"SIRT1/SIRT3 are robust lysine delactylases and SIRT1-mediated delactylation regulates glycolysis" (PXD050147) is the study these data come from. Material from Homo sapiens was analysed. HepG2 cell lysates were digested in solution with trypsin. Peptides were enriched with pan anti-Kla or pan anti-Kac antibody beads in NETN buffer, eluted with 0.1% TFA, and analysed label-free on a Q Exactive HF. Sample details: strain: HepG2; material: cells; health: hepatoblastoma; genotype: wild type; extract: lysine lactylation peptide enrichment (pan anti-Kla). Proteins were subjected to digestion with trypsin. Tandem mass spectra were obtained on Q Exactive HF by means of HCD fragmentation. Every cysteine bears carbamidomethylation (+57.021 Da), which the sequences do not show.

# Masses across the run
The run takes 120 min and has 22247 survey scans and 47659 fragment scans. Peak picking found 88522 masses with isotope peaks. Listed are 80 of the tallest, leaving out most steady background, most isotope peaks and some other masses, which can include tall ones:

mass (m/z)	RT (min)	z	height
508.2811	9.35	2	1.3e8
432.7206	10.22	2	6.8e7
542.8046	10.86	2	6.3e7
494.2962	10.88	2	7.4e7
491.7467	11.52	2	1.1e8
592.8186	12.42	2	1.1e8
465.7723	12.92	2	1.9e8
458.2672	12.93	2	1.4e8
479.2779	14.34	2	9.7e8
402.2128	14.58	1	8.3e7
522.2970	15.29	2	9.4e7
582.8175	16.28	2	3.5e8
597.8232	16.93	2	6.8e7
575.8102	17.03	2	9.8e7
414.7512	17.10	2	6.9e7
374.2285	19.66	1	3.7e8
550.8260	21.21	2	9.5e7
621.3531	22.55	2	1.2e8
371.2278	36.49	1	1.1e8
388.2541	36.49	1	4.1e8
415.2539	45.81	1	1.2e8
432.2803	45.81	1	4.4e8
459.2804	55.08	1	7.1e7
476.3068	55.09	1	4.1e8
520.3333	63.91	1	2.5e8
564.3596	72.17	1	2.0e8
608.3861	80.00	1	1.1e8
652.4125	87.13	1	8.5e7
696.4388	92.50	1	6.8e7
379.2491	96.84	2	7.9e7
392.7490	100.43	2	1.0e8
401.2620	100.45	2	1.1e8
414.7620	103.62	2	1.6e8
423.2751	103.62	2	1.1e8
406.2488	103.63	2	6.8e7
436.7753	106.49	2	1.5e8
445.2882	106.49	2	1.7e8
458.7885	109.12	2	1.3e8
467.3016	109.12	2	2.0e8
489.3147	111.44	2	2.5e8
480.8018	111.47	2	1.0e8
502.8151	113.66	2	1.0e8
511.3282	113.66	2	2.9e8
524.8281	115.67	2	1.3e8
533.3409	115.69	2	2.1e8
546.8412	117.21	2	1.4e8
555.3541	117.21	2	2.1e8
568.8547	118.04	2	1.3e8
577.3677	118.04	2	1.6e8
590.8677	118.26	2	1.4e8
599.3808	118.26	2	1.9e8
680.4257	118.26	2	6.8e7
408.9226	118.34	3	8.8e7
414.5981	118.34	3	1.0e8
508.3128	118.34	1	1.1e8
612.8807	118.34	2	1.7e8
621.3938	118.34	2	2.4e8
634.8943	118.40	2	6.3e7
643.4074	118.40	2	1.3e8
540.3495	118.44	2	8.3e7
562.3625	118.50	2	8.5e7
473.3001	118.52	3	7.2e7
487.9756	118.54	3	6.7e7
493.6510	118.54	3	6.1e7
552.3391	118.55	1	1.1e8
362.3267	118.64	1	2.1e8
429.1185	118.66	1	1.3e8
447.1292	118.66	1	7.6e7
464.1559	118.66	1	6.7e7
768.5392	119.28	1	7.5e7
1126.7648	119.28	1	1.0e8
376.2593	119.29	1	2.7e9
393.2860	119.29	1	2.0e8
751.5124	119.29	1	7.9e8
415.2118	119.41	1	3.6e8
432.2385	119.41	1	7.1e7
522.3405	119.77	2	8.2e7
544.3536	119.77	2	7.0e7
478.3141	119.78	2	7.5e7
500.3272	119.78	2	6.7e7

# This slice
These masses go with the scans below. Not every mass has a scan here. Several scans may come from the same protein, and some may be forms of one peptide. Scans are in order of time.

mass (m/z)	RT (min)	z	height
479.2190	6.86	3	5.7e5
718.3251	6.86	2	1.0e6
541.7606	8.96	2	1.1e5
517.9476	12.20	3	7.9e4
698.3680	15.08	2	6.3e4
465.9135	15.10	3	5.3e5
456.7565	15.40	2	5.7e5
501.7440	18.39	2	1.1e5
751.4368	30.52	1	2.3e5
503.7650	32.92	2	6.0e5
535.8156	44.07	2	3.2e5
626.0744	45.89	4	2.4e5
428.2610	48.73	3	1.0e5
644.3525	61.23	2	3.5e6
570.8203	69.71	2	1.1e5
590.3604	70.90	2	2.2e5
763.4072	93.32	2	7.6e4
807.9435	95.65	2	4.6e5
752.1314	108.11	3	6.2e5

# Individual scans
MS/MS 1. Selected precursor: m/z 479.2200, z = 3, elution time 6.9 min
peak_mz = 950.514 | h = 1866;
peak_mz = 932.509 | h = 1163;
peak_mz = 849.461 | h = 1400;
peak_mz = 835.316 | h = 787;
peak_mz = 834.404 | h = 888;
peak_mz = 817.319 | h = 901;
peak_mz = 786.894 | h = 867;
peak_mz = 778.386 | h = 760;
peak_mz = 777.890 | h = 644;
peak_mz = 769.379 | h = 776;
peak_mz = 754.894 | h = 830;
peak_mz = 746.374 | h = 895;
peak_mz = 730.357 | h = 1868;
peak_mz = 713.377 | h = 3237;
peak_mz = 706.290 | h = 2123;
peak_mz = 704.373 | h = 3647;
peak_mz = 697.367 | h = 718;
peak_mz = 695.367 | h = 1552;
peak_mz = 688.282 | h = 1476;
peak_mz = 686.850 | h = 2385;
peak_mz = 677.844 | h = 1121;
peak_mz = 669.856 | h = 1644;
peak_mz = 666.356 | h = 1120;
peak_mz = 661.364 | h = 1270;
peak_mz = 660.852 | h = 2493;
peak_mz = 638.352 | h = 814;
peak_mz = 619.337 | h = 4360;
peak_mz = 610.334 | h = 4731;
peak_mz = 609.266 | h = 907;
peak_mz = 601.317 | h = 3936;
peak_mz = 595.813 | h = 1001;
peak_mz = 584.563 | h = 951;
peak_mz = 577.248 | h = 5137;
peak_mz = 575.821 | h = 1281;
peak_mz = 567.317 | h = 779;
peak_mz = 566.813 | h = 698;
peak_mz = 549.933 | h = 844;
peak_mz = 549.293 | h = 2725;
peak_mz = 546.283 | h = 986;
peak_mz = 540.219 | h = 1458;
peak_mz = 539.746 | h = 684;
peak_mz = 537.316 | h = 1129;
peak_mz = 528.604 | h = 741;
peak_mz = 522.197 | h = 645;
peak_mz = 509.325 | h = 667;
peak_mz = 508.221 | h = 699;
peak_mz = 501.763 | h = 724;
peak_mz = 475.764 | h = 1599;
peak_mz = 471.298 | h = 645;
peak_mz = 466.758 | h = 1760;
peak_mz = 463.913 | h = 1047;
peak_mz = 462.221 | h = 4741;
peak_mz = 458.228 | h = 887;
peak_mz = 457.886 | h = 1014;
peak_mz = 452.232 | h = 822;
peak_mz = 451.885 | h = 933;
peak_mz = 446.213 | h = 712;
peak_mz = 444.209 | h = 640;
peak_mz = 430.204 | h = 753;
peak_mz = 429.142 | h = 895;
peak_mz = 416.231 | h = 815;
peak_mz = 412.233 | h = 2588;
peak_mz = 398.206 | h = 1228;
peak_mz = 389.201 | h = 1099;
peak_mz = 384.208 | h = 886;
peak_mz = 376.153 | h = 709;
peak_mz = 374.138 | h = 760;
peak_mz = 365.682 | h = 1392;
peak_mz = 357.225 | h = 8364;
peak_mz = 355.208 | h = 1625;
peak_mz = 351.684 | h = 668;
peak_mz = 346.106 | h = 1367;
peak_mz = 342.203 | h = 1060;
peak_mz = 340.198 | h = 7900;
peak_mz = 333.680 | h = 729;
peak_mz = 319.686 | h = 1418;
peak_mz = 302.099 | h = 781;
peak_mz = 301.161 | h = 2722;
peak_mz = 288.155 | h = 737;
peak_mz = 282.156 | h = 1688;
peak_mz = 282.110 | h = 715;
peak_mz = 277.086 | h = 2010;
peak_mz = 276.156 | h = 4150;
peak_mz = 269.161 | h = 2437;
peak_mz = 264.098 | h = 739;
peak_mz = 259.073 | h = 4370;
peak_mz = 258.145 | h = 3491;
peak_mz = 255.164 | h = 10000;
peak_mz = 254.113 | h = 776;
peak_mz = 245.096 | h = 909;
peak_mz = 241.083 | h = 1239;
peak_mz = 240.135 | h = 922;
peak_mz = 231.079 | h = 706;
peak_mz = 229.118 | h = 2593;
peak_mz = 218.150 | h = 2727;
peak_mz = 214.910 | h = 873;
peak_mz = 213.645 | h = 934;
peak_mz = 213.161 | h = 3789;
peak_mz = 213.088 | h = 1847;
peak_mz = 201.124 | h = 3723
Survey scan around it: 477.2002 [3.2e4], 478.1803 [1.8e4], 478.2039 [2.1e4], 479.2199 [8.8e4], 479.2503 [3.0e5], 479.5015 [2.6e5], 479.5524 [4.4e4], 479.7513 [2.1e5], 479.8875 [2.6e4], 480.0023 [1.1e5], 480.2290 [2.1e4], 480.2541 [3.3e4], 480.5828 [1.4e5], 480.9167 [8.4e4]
Assigned peaks:
* 258.145 = y2-H2O
* 276.156 = y2
* 301.161 = b4 2+
* 302.099 = internal-EDG
* 340.198 = b2-NH3
* 357.225 = b2
* 365.682 = b5 2+
* 374.138 = internal-PM(ox)E
* 430.204 = b6 2+
* 444.209 = y4-H2O
* 457.886 = precursor-CH4SO 3+
* 462.221 = y4
* 537.316 = b4-CH4SO
* 540.219 = y9 2+
* 577.248 = y5
* 601.317 = b4
* 609.266 = y10-H2O 2+
* 666.356 = b5-CH4SO
* 688.282 = y6-H2O
* 706.290 = y6
* 730.357 = b5
* 817.319 = y7-H2O
Likeliest peptide: K(lac)RPM(ox)EEDGEEK - 90%

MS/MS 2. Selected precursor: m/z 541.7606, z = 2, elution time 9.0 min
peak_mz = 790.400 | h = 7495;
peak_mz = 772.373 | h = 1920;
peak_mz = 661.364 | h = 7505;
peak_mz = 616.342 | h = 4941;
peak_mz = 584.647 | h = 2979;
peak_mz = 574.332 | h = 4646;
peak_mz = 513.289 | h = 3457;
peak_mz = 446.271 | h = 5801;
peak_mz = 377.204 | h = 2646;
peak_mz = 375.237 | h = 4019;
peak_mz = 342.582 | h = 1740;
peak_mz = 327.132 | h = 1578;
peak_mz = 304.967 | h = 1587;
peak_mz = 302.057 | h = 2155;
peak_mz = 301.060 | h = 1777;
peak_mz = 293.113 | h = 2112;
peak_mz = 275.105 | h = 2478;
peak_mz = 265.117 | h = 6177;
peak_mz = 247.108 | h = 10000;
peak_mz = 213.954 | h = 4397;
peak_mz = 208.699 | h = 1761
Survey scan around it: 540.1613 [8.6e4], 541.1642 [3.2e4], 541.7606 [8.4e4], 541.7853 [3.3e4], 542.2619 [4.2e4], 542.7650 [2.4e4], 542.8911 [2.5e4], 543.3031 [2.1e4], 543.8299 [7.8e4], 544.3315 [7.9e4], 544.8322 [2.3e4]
Assigned peaks:
* 265.117 = a2
* 275.105 = b2-H2O
* 293.113 = b2
* 375.237 = y2
* 446.271 = y3
* 574.332 = y4
* 661.364 = y5
* 790.400 = y6
Likeliest peptide: EYESQAK(lac)R - 90%

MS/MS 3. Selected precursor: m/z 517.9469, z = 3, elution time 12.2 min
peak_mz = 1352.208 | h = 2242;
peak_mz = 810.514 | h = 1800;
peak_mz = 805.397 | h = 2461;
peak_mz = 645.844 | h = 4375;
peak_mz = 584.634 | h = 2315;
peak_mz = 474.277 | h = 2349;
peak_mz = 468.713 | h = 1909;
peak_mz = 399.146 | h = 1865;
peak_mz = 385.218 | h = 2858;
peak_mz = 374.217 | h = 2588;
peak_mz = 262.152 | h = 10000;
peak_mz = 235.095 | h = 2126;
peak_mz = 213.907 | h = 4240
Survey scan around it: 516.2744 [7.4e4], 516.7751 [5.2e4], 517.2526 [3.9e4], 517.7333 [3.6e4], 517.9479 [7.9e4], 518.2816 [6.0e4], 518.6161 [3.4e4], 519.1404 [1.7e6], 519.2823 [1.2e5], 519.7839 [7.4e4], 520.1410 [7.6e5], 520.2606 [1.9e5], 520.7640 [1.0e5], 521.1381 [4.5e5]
Assigned peaks:
* 262.152 = y2
* 374.217 = b6 2+
* 385.218 = b3
* 474.277 = b7 2+
* 645.844 = b10 2+
* 805.397 = y6
Likeliest peptide: RLDKPHK(lac)DLDSR - 40%

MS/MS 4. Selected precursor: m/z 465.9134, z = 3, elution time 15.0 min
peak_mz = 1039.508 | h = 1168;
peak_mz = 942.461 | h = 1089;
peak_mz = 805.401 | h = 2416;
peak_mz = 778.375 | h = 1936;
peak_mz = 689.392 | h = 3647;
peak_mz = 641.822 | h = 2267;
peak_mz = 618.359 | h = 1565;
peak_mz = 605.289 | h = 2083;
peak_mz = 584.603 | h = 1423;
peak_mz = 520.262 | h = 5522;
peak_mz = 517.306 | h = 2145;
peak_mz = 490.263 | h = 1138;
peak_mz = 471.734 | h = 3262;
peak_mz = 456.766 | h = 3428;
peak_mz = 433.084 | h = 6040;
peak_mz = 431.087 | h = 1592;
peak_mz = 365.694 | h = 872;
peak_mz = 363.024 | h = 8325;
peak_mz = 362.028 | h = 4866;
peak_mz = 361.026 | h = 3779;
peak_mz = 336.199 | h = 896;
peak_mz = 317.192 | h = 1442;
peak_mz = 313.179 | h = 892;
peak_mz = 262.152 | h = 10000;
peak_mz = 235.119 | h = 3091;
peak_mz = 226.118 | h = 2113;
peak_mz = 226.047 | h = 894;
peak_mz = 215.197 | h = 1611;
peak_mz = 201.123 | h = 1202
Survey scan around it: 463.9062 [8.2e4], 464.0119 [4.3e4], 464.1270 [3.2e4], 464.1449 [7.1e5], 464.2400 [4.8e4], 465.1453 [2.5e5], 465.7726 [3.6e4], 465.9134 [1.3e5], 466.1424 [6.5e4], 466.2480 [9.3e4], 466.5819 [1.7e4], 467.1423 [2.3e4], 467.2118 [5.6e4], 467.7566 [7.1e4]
Assigned peaks:
* 201.123 = a2
* 262.152 = y2
* 471.734 = y7 2+
* 490.263 = y4
* 520.262 = y8 2+
* 605.289 = y5
* 641.822 = y10 2+
* 778.375 = internal-PHK(lac)DLD
* 805.401 = y6
* 942.461 = y7
* 1039.508 = y8
Likeliest peptide: LDKPHK(lac)DLDSR - 90%

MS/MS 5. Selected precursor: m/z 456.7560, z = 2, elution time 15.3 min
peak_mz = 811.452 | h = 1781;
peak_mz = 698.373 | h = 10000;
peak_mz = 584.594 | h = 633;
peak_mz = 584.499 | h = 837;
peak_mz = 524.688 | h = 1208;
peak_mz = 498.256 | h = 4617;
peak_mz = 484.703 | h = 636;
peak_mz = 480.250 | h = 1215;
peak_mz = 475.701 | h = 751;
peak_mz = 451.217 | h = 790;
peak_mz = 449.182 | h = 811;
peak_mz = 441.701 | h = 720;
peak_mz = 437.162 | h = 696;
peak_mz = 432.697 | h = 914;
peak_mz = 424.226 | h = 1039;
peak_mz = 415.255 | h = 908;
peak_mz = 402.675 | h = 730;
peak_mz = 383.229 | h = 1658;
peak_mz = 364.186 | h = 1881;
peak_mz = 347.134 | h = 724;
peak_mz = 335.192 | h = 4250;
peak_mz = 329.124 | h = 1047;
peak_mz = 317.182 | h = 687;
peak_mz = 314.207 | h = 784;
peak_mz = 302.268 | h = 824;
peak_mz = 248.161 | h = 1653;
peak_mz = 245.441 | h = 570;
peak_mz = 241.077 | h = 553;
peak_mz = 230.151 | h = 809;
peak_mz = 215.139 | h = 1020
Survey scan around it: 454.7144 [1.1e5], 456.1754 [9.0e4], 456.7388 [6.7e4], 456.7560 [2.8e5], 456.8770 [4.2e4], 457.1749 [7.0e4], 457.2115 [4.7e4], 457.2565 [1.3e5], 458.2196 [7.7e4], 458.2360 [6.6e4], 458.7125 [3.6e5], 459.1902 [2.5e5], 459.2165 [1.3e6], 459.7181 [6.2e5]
Assigned peaks:
* 215.139 = b2
* 230.151 = y2-H2O
* 248.161 = y2
* 314.207 = internal-LK(lac)
* 317.182 = y3-H2O
* 335.192 = y3
* 364.186 = internal-K(lac)Y
* 415.255 = b3
* 451.217 = internal-K(lac)YS
* 480.250 = y4-H2O
* 498.256 = y4
* 698.373 = y5
* 811.452 = y6
Likeliest peptide: TLK(lac)YSTK - 90%

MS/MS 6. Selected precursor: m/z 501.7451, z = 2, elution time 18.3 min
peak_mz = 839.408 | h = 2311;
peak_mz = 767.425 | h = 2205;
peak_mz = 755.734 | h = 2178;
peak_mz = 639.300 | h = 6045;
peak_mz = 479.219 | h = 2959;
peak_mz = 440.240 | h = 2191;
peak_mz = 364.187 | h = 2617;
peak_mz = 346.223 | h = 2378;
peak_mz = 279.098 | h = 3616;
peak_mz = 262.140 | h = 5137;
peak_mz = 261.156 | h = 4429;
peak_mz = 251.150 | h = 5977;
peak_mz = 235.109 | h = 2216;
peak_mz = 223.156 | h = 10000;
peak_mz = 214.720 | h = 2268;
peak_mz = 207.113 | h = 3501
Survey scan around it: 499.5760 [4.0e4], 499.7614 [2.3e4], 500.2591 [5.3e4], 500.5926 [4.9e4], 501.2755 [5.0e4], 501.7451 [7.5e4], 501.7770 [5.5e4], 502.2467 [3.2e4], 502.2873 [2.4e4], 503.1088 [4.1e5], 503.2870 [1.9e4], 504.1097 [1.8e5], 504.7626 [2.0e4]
Assigned peaks:
* 262.140 = y2
* 364.187 = b2
* 479.219 = b3
* 639.300 = y5
* 839.408 = y6
Likeliest peptide: YK(lac)DYVDK - 75%

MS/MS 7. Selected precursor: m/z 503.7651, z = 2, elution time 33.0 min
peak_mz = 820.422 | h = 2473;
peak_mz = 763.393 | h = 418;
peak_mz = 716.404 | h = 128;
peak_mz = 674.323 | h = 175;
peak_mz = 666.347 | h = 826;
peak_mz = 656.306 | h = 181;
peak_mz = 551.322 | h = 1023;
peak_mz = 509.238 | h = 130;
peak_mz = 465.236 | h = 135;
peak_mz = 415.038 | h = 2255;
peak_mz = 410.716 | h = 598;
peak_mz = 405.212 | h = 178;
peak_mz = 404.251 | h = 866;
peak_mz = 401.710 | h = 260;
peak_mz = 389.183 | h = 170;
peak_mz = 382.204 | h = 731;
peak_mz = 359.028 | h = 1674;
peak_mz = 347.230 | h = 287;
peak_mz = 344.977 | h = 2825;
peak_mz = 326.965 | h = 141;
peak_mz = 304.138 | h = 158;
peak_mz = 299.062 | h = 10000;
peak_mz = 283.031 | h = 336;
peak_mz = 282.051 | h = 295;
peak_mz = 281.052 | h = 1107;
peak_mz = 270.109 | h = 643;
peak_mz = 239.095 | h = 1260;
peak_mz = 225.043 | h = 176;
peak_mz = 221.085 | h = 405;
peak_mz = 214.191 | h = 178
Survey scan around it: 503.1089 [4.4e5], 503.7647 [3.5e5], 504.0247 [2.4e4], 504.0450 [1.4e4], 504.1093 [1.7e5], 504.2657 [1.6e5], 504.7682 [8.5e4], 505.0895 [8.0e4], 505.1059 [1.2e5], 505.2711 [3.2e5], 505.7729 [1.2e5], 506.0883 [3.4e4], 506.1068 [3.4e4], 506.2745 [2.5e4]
Assigned peaks:
* 270.109 = internal-GPD
* 347.230 = y2
* 382.204 = y6 2+
* 401.710 = y7-H2O 2+
* 404.251 = y3
* 405.212 = internal-FGK(lac)
* 410.716 = y7 2+
* 551.322 = y4
* 666.347 = y5
* 763.393 = y6
* 820.422 = y7
Likeliest peptide: SVGPDFGK(lac)K - 70%; else SVGPDFGKK(lac) - 5%
Too few site-determining ions to place the modification firmly.

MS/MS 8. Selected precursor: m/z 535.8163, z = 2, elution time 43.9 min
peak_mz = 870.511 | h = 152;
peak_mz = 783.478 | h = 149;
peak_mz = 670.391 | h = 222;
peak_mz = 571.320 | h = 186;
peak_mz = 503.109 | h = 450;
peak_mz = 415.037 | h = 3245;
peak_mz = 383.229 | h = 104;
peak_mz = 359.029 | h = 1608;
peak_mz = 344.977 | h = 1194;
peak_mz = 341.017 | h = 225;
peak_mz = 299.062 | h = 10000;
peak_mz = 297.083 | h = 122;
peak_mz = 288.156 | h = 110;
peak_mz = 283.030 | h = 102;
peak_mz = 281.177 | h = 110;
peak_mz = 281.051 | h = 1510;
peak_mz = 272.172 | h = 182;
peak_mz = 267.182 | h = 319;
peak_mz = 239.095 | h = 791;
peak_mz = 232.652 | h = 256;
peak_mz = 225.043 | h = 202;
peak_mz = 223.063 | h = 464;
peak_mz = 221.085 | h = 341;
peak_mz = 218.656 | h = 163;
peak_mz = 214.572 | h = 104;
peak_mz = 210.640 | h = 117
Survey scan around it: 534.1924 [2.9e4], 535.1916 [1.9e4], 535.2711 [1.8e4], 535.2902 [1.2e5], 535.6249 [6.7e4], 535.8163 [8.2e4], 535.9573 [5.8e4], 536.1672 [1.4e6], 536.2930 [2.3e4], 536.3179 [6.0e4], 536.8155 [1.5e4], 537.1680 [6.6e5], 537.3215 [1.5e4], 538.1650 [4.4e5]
Assigned peaks:
* 272.172 = y2
* 288.156 = b2
* 383.229 = b3-H2O
* 571.320 = y5
* 670.391 = y6
* 783.478 = y7
* 870.511 = y8
Likeliest peptide: K(lac)SIVAVEPR - 40%

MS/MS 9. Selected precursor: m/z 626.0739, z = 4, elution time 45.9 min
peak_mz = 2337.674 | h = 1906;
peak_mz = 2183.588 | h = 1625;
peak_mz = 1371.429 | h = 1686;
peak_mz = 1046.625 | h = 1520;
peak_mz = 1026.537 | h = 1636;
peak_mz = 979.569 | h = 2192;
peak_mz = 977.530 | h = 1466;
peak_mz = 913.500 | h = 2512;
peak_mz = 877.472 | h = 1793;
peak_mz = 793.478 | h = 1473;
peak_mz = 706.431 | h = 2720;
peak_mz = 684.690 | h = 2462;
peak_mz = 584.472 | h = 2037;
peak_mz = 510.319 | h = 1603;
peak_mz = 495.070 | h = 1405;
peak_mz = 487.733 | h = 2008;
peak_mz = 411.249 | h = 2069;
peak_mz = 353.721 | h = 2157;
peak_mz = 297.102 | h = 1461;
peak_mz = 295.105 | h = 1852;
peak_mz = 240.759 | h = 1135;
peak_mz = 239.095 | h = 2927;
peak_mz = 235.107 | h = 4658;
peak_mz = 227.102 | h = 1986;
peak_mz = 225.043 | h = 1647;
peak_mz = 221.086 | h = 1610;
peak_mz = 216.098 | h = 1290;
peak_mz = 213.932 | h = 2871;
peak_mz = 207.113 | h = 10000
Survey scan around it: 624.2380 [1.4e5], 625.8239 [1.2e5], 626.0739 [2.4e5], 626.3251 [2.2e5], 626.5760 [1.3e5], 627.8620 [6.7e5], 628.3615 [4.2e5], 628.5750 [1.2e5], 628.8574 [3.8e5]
Assigned peaks:
* 207.113 = a2
* 216.098 = internal-SQ
* 227.102 = internal-PE
* 235.107 = b2
* 353.721 = y6 2+
* 411.249 = y3
* 510.319 = y4
* 706.431 = y6
* 793.478 = y7
* 877.472 = y16 2+
* 977.530 = y18 2+
* 979.569 = y9
Likeliest peptide: SFSQPEAGGSHHK(lac)VSVSPVVHVR as its M+1 isotope - 40%

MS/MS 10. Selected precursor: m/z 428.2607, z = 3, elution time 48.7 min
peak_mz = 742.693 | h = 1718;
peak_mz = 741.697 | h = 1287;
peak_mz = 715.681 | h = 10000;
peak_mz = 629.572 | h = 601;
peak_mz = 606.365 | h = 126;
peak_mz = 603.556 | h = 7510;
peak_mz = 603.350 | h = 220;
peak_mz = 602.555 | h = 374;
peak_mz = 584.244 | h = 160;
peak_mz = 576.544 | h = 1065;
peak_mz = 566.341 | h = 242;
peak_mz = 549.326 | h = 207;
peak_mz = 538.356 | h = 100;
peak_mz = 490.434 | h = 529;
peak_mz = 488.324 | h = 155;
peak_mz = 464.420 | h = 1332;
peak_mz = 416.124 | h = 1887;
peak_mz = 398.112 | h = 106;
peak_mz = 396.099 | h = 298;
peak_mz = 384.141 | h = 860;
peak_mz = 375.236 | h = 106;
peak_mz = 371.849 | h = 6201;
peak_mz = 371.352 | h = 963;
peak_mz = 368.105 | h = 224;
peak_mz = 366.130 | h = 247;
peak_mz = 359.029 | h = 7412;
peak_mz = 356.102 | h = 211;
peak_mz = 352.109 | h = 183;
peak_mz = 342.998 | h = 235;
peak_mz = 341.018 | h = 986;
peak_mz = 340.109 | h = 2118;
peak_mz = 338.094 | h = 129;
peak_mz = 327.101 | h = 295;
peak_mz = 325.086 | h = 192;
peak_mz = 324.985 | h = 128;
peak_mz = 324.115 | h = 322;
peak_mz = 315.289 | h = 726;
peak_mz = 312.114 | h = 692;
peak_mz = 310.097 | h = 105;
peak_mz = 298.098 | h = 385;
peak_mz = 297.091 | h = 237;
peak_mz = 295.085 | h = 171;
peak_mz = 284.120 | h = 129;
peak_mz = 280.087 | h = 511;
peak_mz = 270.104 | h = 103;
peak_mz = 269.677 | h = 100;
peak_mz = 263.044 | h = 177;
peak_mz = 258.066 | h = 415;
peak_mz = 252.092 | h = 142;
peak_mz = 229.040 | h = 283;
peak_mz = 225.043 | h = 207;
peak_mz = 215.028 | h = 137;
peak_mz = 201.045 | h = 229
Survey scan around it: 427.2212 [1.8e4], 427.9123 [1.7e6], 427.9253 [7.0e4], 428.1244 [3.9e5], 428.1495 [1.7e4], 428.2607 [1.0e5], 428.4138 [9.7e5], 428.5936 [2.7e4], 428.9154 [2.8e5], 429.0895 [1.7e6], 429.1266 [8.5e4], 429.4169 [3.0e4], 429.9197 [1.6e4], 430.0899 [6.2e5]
Assigned peaks:
* 375.236 = y2
* 488.324 = y3
* 549.326 = y8 2+
* 566.341 = b5
* 603.350 = y4
Likeliest peptide: AIRPQIDLK(lac)R as its M+1 isotope - 40%

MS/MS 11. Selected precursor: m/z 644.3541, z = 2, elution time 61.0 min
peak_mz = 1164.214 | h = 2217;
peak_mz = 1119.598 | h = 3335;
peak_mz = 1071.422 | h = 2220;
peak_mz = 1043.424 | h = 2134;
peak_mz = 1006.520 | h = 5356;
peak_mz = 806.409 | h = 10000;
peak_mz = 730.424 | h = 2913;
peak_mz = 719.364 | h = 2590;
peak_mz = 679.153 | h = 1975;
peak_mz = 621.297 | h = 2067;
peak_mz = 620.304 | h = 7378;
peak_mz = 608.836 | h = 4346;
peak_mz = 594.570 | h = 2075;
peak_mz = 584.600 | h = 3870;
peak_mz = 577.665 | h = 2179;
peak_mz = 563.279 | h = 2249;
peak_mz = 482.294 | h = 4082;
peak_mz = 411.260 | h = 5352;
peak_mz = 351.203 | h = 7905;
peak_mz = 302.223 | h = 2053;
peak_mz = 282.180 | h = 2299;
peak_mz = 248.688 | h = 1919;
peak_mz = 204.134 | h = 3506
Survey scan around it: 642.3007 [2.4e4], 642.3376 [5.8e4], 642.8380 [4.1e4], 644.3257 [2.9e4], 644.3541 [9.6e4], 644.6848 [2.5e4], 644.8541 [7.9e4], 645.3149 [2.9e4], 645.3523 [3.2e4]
Assigned peaks:
* 204.134 = y2
* 282.180 = b3
* 351.203 = y3
* 411.260 = internal-PLK(lac)
* 482.294 = b4
* 563.279 = y5
* 608.836 = y11 2+
* 620.304 = y6
* 719.364 = y7
* 806.409 = y8
* 1006.520 = y9
* 1119.598 = y10
Likeliest peptide: APLK(lac)SVGPDFGK - 90%

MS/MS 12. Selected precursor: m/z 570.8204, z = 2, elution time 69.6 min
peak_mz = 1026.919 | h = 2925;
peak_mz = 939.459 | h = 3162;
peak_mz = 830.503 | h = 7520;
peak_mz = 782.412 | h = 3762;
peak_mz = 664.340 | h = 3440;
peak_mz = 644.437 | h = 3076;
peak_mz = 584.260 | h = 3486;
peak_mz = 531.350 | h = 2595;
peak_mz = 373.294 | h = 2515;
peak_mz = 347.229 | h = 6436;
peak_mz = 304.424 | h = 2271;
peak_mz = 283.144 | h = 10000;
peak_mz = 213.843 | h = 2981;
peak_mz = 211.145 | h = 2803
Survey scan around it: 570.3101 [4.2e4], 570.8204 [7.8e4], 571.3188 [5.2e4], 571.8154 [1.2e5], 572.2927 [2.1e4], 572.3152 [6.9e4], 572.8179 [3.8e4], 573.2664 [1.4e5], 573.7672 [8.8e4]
Assigned peaks:
* 283.144 = a2
* 347.229 = y2
* 531.350 = y4
* 644.437 = y5
* 830.503 = y7
Likeliest peptide: FYGELALK(lac)K - 75%; else FYGELALKK(lac) - 15%
Too few site-determining ions to place the modification firmly.

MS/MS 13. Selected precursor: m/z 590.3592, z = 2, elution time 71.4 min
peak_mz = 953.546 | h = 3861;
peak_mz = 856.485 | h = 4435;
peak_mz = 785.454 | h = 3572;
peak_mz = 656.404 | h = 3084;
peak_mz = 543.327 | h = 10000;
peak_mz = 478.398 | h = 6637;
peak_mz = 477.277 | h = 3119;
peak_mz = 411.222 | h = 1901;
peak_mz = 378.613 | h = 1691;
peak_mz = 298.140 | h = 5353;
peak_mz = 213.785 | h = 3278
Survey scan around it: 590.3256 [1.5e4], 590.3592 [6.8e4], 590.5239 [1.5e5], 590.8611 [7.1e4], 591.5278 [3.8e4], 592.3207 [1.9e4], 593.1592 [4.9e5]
Assigned peaks:
* 298.140 = internal-PAE
* 411.222 = internal-LPAE
* 477.277 = y8 2+
* 543.327 = y4
* 656.404 = y5
* 785.454 = y6
* 856.485 = y7
* 953.546 = y8
Likeliest peptide: LLPAELPAK(lac)R - 90%

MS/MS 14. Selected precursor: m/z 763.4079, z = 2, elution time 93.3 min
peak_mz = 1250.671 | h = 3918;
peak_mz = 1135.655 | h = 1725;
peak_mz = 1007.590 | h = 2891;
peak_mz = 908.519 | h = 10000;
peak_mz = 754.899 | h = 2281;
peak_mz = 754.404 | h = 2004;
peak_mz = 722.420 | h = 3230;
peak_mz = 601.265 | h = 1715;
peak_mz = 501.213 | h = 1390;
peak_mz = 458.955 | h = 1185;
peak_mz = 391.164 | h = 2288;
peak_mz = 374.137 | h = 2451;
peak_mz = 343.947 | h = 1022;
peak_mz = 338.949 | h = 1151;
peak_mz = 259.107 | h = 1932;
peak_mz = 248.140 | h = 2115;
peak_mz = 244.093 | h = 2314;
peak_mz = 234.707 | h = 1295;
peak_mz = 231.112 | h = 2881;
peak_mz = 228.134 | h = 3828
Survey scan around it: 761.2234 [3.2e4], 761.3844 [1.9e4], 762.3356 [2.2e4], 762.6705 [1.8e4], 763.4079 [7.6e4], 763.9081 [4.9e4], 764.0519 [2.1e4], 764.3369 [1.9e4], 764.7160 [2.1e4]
Assigned peaks:
* 228.134 = internal-QV
* 244.093 = internal-DQ
* 248.140 = a2
* 259.107 = b2-NH3
* 374.137 = b3-NH3
* 391.164 = b3
* 501.213 = b4-H2O
* 601.265 = b5-NH3
* 722.420 = y5
* 754.404 = precursor-H2O 2+
* 754.899 = precursor-NH3 2+
* 908.519 = y7
* 1007.590 = y8
* 1135.655 = y9
* 1250.671 = y10
Likeliest peptide: QFDQVSVFK(lac)SIR - 40%

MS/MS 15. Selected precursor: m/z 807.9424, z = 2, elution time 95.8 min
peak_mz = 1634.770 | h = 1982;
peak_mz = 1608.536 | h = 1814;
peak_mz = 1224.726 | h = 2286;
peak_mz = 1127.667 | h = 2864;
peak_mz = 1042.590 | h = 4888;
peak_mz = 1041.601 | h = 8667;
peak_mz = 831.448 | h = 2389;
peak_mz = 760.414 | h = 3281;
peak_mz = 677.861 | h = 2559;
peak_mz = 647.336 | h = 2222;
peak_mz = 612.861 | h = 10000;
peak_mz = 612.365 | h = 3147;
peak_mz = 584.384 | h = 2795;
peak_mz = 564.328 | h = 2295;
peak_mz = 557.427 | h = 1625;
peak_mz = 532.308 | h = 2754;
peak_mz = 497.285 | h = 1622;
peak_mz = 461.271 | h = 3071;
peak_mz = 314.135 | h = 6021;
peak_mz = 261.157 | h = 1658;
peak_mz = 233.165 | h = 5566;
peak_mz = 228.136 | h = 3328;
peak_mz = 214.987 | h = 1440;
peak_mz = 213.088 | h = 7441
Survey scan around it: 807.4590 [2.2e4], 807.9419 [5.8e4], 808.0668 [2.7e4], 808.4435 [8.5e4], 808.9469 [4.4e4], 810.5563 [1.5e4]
Assigned peaks:
* 233.165 = a2
* 261.157 = b2
* 314.135 = internal-PDT
* 461.271 = y3
* 532.308 = y4
* 647.336 = y5
* 677.861 = y12 2+
* 760.414 = y6
* 831.448 = y7
* 1041.601 = y9
Likeliest peptide: LFPDTPLALDANK(lac)K - 75%

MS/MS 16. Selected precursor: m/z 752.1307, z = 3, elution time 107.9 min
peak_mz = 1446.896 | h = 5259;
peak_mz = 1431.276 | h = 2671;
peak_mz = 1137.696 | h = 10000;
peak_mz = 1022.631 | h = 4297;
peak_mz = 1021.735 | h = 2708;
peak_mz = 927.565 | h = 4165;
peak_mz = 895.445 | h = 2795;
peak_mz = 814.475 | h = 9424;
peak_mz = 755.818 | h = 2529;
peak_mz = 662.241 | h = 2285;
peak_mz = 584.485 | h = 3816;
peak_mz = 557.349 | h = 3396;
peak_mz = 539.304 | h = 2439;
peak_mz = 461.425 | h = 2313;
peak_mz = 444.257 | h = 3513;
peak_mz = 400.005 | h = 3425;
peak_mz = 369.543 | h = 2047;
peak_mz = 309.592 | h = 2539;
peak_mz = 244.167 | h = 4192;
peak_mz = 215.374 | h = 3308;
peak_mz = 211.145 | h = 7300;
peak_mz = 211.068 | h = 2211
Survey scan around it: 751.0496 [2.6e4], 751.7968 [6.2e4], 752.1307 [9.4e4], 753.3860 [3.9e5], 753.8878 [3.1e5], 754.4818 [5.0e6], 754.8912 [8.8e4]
Assigned peaks:
* 211.145 = b2
* 444.257 = y4
* 557.349 = y5
* 814.475 = y7
* 927.565 = y8
* 1022.631 = y9-H2O
* 1137.696 = y10
* 1446.896 = y13
Likeliest peptide: LPPSLGNKPVLPLIGK(lac)LPATR as its M+1 isotope - 40%

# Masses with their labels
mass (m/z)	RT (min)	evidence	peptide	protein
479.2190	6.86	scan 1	K(lac)RPM(ox)EEDGEEK	ILF3
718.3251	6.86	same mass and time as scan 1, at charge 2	K(lac)RPM(ox)EEDGEEK	ILF3
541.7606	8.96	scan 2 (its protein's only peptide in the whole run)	EYESQAK(lac)R	HNRNPLL (rests on one peptide)
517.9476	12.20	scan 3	RLDKPHK(lac)DLDSR (only a guess)	ZMYM4, if the peptide is right
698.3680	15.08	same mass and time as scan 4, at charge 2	LDKPHK(lac)DLDSR	ZMYM4
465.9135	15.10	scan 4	LDKPHK(lac)DLDSR	ZMYM4
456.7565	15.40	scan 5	TLK(lac)YSTK	ZMYM4
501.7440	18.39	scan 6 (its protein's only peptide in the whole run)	YK(lac)DYVDK (uncertain)	GPATCH8, if the peptide is right (rests on one peptide)
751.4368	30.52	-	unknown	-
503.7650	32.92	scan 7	SVGPDFGK(lac)K (uncertain)	PRKDC, if the peptide is right
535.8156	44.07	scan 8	K(lac)SIVAVEPR (only a guess)	ZMYM4, if the peptide is right
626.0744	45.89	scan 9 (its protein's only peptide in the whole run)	SFSQPEAGGSHHK(lac)VSVSPVVHVR as its M+1 isotope (only a guess)	HNRNPLL, if the peptide is right (rests on one peptide)
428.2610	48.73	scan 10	AIRPQIDLK(lac)R as its M+1 isotope (only a guess)	PRKDC, if the peptide is right
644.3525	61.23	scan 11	APLK(lac)SVGPDFGK	PRKDC
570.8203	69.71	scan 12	FYGELALK(lac)K (site uncertain)	PRKDC
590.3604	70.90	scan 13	LLPAELPAK(lac)R	PRKDC
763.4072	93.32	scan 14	QFDQVSVFK(lac)SIR (only a guess)	ZMYM4, if the peptide is right
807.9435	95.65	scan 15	LFPDTPLALDANK(lac)K (uncertain)	ILF3, if the peptide is right
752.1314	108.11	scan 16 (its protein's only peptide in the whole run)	LPPSLGNKPVLPLIGK(lac)LPATR as its M+1 isotope (only a guess)	GPATCH8, if the peptide is right (rests on one peptide)

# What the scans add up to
- Scans 4 and 5: 2 peptides of Zinc finger MYM-type protein 4 (ZMYM4, Q5VZL5). These scans cover residues 183-193 and 1413-1419 of its 1548 residues. Scans 3, 8 and 14 may belong here too.
- Scans 11, 12 and 13: 3 peptides of DNA-dependent protein kinase catalytic subunit (PRKDC, P78527). These scans cover residues 156-164, 2691-2702 and 2900-2909 of its 4128 residues. Scans 7 and 10 may belong here too.